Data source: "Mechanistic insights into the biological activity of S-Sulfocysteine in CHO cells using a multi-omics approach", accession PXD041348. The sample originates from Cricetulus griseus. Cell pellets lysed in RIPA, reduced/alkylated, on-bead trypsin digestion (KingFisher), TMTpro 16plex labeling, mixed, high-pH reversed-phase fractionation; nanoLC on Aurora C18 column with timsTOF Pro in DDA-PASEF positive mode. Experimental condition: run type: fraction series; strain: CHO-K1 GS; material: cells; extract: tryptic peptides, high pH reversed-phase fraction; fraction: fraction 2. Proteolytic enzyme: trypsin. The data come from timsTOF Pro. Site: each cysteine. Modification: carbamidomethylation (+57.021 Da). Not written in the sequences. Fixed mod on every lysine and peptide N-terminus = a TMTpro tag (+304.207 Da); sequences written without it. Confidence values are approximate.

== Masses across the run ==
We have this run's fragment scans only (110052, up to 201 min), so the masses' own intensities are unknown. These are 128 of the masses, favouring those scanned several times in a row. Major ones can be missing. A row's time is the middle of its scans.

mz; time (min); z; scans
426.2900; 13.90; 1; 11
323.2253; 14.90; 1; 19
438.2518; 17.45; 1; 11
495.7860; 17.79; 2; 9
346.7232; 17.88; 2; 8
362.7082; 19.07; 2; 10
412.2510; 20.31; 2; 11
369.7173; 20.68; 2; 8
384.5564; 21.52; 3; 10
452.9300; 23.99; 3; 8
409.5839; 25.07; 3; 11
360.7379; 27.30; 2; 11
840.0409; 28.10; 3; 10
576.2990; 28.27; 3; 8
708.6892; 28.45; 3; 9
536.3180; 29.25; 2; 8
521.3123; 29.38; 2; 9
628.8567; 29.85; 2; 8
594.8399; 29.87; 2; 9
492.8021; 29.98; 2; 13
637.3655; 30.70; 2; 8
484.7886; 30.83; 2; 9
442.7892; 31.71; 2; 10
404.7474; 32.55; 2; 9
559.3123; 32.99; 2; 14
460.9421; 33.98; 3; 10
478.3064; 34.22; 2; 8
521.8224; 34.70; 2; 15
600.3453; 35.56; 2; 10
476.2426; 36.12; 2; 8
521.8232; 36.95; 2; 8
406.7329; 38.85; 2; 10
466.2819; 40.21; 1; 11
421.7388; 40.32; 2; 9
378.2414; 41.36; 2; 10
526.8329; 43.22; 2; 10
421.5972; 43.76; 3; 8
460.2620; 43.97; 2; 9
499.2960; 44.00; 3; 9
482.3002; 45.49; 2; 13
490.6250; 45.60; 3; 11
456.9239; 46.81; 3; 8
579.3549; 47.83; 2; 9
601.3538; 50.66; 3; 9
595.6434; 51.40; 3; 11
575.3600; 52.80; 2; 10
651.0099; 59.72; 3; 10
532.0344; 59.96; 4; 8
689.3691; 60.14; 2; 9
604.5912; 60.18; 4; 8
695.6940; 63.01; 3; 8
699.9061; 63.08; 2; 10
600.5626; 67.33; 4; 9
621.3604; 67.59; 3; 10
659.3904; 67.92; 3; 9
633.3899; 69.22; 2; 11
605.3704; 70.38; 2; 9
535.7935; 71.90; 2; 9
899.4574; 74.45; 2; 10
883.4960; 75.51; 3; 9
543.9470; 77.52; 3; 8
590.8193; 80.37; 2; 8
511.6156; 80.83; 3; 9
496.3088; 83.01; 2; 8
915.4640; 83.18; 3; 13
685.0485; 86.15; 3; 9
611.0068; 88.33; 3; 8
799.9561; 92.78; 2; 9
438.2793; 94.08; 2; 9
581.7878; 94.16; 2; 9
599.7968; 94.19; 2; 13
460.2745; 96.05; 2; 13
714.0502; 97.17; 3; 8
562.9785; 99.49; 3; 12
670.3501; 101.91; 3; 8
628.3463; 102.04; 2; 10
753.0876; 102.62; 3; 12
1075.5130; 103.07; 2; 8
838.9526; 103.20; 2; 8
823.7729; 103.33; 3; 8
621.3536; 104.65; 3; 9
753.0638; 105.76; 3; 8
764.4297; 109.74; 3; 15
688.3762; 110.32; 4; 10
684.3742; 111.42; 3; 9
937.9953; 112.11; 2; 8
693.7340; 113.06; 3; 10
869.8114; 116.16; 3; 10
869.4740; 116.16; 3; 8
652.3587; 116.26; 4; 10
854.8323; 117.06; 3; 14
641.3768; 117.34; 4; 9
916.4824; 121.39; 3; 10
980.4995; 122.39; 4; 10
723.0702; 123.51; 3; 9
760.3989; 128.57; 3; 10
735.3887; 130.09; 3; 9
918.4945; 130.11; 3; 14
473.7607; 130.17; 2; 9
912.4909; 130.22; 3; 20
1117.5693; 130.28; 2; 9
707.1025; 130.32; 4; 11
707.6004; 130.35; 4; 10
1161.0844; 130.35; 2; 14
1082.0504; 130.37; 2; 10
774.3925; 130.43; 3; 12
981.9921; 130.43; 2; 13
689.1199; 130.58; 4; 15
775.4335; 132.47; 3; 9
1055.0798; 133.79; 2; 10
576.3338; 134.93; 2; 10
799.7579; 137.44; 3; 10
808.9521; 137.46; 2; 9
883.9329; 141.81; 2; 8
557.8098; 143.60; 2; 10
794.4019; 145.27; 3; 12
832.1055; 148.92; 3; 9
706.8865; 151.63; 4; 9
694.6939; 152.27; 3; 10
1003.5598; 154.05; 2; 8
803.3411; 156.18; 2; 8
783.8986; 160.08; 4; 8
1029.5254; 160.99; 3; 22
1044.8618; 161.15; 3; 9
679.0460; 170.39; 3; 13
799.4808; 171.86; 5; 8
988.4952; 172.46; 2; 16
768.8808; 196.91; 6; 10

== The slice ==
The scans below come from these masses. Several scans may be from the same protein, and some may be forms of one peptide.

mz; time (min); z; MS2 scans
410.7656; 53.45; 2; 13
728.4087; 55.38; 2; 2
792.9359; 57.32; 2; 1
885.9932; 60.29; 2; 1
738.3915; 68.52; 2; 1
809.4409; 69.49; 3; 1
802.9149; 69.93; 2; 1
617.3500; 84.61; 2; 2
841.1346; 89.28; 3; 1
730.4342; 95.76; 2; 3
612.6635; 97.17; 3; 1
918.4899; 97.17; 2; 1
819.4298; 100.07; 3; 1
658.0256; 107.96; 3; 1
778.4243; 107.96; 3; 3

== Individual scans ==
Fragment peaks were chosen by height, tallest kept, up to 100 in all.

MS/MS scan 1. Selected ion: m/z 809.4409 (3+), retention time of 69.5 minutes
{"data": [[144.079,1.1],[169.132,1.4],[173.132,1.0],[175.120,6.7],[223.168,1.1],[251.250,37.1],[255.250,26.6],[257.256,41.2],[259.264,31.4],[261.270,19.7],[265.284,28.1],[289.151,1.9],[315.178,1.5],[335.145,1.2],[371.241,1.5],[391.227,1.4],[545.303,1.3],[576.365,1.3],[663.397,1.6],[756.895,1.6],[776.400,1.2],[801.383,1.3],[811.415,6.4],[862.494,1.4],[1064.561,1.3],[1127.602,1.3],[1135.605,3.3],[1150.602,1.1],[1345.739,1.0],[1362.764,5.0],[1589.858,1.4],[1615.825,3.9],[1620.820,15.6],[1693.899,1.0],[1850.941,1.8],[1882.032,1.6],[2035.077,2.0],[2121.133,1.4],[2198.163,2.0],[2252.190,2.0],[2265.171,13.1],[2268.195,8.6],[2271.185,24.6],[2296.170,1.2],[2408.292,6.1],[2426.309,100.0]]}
Hits:
* SLASAQSDQQKEQLER [90%]
From: GPN-loop GTPase (Gpn1, G3GW97)
Matched peaks: y1 at 175.120, y4 at 545.303, b3 at 576.365, b4 at 663.397, b6 at 862.494, b8 at 1064.561, y8-NH3 at 1345.739, y8 at 1362.764, y13 at 1850.941, b12 at 1882.032, y15 at 2035.077, b15 at 2252.190, precursor at 2426.309

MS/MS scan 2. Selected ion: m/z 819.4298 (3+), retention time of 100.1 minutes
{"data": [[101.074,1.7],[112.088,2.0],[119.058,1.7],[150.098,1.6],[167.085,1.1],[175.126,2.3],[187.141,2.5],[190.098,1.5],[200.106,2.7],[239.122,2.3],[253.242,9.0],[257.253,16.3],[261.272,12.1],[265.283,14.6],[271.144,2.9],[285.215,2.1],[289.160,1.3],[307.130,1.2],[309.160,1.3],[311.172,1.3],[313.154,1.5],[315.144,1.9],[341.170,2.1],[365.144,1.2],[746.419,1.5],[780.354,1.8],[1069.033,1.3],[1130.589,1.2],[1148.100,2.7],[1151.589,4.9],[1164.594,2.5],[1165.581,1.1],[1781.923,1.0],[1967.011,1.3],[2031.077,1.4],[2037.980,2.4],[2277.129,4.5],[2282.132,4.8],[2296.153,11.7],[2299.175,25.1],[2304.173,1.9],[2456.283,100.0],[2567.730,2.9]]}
Hits:
* NAGQAVTIVAQYRPEEYSR [60%]
From: Melanotransferrin (I79_000613, G3GSJ8), if the peptide is right
Matched peaks: Imm-R-NH3 at 112.088, b5 at 746.419, y6 at 780.354, y15 at 1781.923, y17 at 1967.011, b18 at 2282.132, precursor at 2456.283

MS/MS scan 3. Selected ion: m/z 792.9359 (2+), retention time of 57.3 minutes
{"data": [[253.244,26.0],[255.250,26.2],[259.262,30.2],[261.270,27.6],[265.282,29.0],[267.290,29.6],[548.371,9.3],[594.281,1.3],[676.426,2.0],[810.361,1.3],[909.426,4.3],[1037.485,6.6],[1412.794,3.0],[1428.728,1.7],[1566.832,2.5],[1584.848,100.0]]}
Hits:
* ECSEVQPK [90%]
From: NADH dehydrogenase [ubiquinone] 1 alpha subcomplex subunit 2 (Ndufa2, G3I592)
Matched peaks: y2 at 548.371, b2 at 594.281, y3 at 676.426, b4 at 810.361, b5 at 909.426, b6 at 1037.485, precursor at 1584.848

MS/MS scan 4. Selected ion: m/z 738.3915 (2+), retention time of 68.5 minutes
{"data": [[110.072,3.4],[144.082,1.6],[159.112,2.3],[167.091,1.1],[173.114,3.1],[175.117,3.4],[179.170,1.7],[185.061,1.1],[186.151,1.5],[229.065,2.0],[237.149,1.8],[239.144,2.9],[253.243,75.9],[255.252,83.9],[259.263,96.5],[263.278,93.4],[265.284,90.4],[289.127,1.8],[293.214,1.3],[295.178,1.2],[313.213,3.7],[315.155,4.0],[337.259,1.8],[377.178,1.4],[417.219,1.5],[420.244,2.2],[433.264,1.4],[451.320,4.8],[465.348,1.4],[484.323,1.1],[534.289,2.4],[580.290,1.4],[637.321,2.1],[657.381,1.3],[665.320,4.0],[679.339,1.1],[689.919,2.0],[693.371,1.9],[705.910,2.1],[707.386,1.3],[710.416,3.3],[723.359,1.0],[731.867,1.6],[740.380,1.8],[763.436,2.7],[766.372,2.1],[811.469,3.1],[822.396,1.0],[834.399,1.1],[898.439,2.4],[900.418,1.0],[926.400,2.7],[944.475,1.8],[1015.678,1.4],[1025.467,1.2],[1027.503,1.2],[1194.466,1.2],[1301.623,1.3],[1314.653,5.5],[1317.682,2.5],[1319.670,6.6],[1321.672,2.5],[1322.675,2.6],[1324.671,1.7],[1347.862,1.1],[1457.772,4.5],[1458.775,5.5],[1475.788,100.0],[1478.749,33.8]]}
Hits:
* DNMTCVK [90%]
From: 4-trimethylaminobutyraldehyde dehydrogenase (Aldh9a1, A0A8C2N043)
Matched peaks: b1 at 420.244, y1 at 451.320, b2 at 534.289, a3 at 637.321, b3 at 665.320, y3 at 710.416, b4 at 766.372, y4 at 811.469, b5 at 926.400, b6 at 1025.467, precursor at 1475.788

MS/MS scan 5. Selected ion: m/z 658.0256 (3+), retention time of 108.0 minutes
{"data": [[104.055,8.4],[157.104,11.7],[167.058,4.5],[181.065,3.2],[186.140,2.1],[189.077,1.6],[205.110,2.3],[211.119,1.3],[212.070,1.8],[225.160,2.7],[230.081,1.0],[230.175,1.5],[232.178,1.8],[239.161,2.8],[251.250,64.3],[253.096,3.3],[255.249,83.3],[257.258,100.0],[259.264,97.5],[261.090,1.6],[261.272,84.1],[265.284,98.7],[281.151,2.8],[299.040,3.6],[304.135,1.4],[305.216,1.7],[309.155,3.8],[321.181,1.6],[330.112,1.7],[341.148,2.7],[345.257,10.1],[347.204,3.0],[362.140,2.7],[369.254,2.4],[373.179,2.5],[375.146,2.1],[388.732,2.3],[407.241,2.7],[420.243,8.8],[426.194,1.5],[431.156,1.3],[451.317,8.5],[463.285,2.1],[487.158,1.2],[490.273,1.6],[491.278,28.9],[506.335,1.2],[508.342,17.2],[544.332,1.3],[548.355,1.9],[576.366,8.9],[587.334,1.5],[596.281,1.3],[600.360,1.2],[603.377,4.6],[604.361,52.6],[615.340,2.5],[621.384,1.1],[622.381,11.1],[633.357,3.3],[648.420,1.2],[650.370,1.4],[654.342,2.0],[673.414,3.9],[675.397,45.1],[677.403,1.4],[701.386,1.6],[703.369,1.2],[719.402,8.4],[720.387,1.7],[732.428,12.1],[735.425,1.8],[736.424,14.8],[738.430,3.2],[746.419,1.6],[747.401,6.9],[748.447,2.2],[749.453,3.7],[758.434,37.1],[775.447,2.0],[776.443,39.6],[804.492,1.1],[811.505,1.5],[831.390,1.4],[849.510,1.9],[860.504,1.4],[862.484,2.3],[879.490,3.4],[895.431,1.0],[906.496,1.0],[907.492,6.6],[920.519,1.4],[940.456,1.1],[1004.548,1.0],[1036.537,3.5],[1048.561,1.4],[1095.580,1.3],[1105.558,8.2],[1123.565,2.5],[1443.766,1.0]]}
Hits:
* DAIATMESINNGK [99%]
From: 4-trimethylaminobutyraldehyde dehydrogenase (Aldh9a1, A0A8C2N043)
Matched peaks: Imm-M at 104.055, whole tag at 305.216, TME internal at 362.140, b1 at 420.243, y1 at 451.317, a2 at 463.285, b2 at 491.278, y2 at 508.342, a3 at 576.366, b3 at 604.361, y3 at 622.381, b4 at 675.397, y4-NH3 at 719.402, y4 at 736.424, a5 at 748.447, b5-H2O at 758.434, b5 at 776.443, y5 at 849.510, a6 at 879.490, b6 at 907.492, b7 at 1036.537, y7-NH3 at 1048.561, b8-H2O at 1105.558, b8 at 1123.565

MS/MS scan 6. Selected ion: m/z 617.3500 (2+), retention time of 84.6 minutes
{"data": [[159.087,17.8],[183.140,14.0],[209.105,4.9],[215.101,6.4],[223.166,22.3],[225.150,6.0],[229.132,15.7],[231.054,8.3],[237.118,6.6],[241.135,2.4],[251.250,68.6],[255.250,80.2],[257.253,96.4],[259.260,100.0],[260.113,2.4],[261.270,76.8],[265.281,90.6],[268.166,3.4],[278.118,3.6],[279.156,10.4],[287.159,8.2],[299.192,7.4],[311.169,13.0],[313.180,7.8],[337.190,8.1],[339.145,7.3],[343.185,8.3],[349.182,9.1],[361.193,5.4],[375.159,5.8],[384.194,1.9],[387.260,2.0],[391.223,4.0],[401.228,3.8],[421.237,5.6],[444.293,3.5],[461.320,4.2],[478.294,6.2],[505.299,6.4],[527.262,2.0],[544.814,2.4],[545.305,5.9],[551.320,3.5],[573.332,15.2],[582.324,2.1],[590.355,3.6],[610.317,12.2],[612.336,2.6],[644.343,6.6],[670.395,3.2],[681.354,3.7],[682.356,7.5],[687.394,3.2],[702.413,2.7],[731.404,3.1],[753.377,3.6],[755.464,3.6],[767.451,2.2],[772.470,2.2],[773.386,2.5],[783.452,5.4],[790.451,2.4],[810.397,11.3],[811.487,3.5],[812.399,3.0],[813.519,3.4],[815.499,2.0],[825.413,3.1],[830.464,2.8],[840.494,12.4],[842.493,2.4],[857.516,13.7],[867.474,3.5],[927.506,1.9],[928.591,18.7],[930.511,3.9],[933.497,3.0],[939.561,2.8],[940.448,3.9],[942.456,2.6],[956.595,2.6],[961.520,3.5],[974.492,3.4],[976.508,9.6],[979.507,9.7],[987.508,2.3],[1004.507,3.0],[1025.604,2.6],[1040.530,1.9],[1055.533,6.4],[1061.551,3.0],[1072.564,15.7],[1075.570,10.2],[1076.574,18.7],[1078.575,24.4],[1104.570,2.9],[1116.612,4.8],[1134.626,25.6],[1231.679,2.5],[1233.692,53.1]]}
Hits:
* REPLGVCV [45%]
From: 4-trimethylaminobutyraldehyde dehydrogenase (Aldh9a1, A0A8C2N043), if the peptide is right
Matched peaks: y2 at 278.118, b1 at 461.320, b2-NH3 at 573.332, b2 at 590.355, y6 at 644.343, b3-NH3 at 670.395, y7 at 773.386, b5-NH3 at 840.494, b5 at 857.516, a6 at 928.591, b6-NH3 at 939.561, b6 at 956.595, b7 at 1116.612, precursor at 1233.692

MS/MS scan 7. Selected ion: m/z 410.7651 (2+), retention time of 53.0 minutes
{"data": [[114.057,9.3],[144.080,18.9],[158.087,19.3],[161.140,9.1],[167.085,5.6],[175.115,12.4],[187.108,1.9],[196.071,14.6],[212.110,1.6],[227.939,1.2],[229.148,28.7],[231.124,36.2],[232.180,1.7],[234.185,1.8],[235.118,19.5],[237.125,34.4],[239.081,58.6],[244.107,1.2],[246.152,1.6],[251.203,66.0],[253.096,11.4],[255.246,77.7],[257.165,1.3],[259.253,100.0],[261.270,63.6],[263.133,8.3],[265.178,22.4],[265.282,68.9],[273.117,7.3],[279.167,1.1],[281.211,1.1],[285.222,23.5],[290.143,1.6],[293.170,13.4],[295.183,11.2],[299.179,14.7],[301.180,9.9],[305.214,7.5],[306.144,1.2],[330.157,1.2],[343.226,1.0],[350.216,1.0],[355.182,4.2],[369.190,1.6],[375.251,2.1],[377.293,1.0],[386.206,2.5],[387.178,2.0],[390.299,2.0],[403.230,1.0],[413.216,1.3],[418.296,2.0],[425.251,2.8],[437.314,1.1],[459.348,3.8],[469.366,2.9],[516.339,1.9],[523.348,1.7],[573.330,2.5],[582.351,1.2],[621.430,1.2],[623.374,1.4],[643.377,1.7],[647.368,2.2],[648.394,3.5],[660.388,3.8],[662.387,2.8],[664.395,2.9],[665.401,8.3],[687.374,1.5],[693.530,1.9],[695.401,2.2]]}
Hits: not identified

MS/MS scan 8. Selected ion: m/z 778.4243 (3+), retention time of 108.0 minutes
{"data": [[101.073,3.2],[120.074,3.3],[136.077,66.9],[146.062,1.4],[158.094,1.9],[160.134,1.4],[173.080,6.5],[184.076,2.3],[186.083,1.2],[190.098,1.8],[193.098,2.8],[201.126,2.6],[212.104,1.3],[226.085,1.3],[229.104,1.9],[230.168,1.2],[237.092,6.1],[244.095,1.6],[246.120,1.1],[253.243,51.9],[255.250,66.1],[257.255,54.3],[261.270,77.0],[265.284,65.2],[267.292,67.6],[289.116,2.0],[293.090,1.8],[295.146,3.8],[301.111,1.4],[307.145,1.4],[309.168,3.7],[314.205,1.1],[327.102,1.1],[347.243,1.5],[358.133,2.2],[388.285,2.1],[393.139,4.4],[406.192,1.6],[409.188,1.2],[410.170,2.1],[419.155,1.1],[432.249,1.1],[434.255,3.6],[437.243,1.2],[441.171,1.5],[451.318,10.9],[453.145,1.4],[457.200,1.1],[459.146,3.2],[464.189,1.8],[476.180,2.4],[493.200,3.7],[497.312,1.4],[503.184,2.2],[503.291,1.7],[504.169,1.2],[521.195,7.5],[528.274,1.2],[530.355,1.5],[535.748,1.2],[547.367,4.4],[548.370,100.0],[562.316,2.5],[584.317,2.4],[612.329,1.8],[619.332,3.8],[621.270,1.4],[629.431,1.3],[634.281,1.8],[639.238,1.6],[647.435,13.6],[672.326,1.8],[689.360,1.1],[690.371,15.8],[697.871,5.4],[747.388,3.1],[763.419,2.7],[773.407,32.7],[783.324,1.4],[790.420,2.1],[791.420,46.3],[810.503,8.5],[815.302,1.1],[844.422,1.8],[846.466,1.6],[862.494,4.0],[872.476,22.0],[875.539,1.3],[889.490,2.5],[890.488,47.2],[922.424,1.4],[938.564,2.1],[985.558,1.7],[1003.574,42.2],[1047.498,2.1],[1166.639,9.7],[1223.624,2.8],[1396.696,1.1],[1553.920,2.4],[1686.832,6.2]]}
Hits:
* EQGATVLYGGDQYVPK [99%]
From: 4-trimethylaminobutyraldehyde dehydrogenase (Aldh9a1, A0A8C2N043)
Matched peaks: Imm-Y at 136.077, GDQ internal at 301.111, TVL internal at 314.205, GGDQ internal at 358.133, YGGD internal at 393.139, b1 at 434.255, y1 at 451.318, y2 at 548.370, b2 at 562.316, y8 2+ at 584.317, b3 at 619.332, y3-H2O at 629.431, y3 at 647.435, b4 at 690.371, y11-NH3 2+ at 763.419, b5-H2O at 773.407, b5 at 791.420, y4 at 810.503, a6 at 862.494, b6-H2O at 872.476, b6 at 890.488, y5 at 938.564, b7-H2O at 985.558, b7 at 1003.574, b8 at 1166.639, b13 at 1686.832

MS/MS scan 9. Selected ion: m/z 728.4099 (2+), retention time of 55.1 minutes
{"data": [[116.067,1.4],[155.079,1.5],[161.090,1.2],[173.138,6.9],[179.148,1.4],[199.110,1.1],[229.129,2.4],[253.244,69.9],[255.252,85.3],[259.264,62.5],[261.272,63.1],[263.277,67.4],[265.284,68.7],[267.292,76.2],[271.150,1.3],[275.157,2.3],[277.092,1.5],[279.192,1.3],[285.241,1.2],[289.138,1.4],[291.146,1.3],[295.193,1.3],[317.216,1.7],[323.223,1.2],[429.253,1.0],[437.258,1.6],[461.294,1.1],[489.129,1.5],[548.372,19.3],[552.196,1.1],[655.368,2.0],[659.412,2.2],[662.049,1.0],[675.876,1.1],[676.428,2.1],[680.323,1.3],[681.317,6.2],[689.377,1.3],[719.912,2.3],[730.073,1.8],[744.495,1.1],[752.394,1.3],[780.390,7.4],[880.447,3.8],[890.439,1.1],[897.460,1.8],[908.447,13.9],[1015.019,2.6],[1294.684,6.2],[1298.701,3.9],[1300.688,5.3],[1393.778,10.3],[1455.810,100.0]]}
Hits: no peptide assigned

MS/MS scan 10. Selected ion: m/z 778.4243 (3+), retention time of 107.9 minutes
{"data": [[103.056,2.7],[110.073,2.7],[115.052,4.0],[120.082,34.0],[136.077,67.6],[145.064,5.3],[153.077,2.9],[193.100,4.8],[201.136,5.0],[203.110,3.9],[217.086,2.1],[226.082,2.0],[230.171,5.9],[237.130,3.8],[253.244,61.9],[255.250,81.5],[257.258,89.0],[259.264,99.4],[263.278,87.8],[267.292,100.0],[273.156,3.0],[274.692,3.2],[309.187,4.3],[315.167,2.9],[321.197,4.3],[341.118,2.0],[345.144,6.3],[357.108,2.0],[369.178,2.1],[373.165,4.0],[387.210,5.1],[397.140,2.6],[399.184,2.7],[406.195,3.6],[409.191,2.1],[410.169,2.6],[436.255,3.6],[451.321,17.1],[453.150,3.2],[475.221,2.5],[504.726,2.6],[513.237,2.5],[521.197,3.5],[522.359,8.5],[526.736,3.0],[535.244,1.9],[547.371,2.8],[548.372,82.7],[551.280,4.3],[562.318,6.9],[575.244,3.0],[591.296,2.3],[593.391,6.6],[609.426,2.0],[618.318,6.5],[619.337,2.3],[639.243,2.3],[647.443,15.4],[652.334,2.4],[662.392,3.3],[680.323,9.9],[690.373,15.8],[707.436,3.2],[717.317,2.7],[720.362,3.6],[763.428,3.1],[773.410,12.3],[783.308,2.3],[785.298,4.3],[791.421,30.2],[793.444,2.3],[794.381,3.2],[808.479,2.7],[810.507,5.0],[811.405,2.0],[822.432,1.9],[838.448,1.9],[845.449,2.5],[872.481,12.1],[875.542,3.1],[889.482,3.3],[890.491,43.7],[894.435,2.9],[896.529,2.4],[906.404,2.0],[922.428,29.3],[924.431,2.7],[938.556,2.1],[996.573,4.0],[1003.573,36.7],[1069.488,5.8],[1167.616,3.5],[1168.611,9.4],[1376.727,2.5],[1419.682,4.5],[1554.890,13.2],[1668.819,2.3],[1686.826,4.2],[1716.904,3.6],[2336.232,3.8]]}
Same precursor as scan 8 and at about the same time. Shared peaks include scan 8's b6, b7, b13, y1, y2, y3, y4 and y5.
Hits:
* EQGATVLYGGDQYVPK [99%]
From: 4-trimethylaminobutyraldehyde dehydrogenase (Aldh9a1, A0A8C2N043)
Matched peaks: Imm-Y at 136.077, y2 2+ at 274.692, y1 at 451.321, y2 at 548.372, b2 at 562.318, b3 at 619.337, y3 at 647.443, b4 at 690.373, a5 at 763.428, b5-H2O at 773.410, b5 at 791.421, y4 at 810.507, b6-H2O at 872.481, b6 at 890.491, y5 at 938.556, b7 at 1003.573, y8 at 1167.616, b13-H2O at 1668.819, b13 at 1686.826

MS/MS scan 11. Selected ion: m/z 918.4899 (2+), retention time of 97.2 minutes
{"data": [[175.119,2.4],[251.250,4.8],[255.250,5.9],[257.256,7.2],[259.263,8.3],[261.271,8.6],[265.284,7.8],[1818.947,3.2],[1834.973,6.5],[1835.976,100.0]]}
Hits:
* NVSLNNLSADEVTR [60%]
From: NADH dehydrogenase [ubiquinone] 1 alpha subcomplex subunit 2 (Ndufa2, G3I592), if the peptide is right
Matched peaks: y1 at 175.119, precursor at 1835.976

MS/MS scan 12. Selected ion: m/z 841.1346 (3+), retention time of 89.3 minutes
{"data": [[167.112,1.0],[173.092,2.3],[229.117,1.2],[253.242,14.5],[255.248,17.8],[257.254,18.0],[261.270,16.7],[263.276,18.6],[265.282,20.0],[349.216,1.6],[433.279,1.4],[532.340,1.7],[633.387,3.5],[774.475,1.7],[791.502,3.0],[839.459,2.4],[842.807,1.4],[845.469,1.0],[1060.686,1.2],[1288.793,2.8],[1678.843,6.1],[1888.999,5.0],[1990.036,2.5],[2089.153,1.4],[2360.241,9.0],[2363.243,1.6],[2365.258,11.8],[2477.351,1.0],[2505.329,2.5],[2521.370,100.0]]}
Hits:
* QVTPDGESDEVGVIPSKR [90%]
From: Melanotransferrin (I79_000613, G3GSJ8)
Matched peaks: b1 at 433.279, b2 at 532.340, b3 at 633.387, y4-NH3 at 774.475, y4 at 791.502, b5 at 845.469, y7 at 1060.686, y9 at 1288.793, y15 at 1888.999, y16 at 1990.036, precursor at 2521.370

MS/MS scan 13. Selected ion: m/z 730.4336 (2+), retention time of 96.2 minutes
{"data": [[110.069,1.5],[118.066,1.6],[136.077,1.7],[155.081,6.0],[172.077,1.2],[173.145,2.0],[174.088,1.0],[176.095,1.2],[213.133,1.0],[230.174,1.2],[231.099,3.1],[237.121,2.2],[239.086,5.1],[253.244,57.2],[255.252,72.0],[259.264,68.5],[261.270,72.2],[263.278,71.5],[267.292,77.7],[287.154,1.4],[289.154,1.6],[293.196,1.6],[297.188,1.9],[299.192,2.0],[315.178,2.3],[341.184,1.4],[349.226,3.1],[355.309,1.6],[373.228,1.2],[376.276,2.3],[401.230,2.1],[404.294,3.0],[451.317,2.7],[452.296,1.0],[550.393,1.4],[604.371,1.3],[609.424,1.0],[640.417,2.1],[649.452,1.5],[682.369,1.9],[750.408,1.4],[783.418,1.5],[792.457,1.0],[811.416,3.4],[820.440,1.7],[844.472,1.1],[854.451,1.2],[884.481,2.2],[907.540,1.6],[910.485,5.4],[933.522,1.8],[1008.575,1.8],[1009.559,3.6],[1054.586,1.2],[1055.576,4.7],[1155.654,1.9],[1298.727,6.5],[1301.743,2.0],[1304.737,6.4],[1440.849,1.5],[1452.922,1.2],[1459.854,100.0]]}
Hits:
* FTEEVVK [90%]
From: 4-trimethylaminobutyraldehyde dehydrogenase (Aldh9a1, A0A8C2N043)
Matched peaks: y1 at 451.317, y2 at 550.393, y3 at 649.452, b3 at 682.369, a4 at 783.418, b4 at 811.416, y5 at 907.540, b5 at 910.485, y6 at 1008.575, b6 at 1009.559, precursor at 1459.854

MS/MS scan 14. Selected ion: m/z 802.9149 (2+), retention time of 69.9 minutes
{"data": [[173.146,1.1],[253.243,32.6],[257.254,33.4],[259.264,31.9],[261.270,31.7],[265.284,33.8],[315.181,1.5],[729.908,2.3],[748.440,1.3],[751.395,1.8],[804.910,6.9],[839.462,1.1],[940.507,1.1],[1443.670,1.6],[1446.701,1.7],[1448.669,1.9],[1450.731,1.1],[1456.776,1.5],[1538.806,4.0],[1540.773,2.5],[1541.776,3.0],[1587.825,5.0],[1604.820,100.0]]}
Hits:
* DNMTCVKE [85%]
From: 4-trimethylaminobutyraldehyde dehydrogenase (Aldh9a1, A0A8C2N043)
Matched peaks: y4 at 839.462, y5 at 940.507, precursor at 1604.820

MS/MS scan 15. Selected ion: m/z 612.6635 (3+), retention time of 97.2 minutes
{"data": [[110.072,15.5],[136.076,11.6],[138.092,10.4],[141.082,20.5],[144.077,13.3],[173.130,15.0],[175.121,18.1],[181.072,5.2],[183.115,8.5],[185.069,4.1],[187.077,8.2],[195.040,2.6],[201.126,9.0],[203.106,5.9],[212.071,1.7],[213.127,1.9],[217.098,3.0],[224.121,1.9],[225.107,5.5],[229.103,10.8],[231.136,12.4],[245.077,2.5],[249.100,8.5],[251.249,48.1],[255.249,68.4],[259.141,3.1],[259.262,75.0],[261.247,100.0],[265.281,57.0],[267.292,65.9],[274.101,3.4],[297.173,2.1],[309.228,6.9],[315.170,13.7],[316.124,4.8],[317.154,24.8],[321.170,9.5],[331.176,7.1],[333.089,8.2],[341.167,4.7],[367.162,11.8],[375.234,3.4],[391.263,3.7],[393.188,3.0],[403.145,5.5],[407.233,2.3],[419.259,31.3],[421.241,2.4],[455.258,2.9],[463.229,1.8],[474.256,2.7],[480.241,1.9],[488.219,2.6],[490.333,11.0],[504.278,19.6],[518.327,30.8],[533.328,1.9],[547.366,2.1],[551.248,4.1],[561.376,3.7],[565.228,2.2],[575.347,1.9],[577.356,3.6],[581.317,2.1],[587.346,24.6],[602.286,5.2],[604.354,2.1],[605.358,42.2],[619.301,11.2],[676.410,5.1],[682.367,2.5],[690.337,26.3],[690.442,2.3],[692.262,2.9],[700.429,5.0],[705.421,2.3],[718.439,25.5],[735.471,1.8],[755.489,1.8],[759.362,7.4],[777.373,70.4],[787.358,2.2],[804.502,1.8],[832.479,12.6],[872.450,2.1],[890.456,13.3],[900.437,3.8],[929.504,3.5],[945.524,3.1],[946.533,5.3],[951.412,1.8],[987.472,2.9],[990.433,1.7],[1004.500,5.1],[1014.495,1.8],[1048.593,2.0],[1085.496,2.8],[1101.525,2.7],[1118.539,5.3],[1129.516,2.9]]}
Hits:
* NVSLNNLSADEVTR [99%]
From: NADH dehydrogenase [ubiquinone] 1 alpha subcomplex subunit 2 (Ndufa2, G3I592)
Matched peaks: y1 at 175.121, y2-NH3 at 259.141, SAD internal at 274.101, y3 at 375.234, a1 at 391.263, SADE internal at 403.145, b1 at 419.259, LNNL internal at 455.258, a2 at 490.333, y4 at 504.278, b2 at 518.327, a3 at 577.356, b3-H2O at 587.346, y5-NH3 at 602.286, b3 at 605.358, y5 at 619.301, y6 at 690.337, a4 at 690.442, b4-H2O at 700.429, b4 at 718.439, y7-H2O at 759.362, y7 at 777.373, b5 at 832.479, y8-H2O at 872.450, y8 at 890.456, b6-NH3 at 929.504, b6 at 946.533, y9-NH3 at 987.472, y9 at 1004.500, y10-NH3 at 1101.525, y10 at 1118.539

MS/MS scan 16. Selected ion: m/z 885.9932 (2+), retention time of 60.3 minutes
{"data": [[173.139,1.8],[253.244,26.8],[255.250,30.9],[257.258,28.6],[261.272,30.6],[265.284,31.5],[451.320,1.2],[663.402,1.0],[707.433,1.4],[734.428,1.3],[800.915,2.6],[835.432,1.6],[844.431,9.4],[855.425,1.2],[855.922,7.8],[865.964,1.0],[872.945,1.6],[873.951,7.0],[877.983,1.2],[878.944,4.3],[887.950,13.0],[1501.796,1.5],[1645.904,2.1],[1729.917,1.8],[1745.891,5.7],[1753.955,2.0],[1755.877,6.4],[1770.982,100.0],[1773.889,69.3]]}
Hits:
* SLASAQSDQQK [90%]
From: GPN-loop GTPase (Gpn1, G3GW97)
Matched peaks: y1 at 451.320, b4 at 663.402, y3 at 707.433, b5 at 734.428, precursor at 1770.982

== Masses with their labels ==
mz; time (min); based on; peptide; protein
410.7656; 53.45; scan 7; unknown; -
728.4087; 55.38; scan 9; unknown; -
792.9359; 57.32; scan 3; ECSEVQPK; Ndufa2
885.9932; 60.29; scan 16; SLASAQSDQQK; Gpn1
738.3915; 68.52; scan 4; DNMTCVK; Aldh9a1
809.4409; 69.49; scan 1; SLASAQSDQQKEQLER; Gpn1
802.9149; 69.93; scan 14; DNMTCVKE; Aldh9a1
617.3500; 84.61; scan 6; REPLGVCV (only a guess); Aldh9a1, if the peptide is right
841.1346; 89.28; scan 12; QVTPDGESDEVGVIPSKR; Melanotransferrin (G3GSJ8)
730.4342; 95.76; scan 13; FTEEVVK; Aldh9a1
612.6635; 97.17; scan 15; NVSLNNLSADEVTR; Ndufa2
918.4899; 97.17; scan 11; NVSLNNLSADEVTR (uncertain); Ndufa2, if the peptide is right
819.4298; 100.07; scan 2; NAGQAVTIVAQYRPEEYSR (uncertain); Melanotransferrin (G3GSJ8), if the peptide is right
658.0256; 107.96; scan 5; DAIATMESINNGK; Aldh9a1
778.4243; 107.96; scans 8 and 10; EQGATVLYGGDQYVPK; Aldh9a1

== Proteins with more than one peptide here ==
- Scans 1 and 16: 2 peptides of GPN-loop GTPase (Gpn1, G3GW97). These scans cover residues 279-294 of its 373 residues.
- Scans 3 and 15: 2 peptides of NADH dehydrogenase [ubiquinone] 1 alpha subcomplex subunit 2 (Ndufa2, G3I592). These scans cover residues 57-64 and 76-89 of its 99 residues. Scan 11 may belong here too.
- Scans 4, 5, 8, 10, 13 and 14: 5 peptides of 4-trimethylaminobutyraldehyde dehydrogenase (Aldh9a1, A0A8C2N043). These scans cover residues 113-125, 328-334, 372-387 and 407-414 of its 521 residues. Scan 6 may belong here too.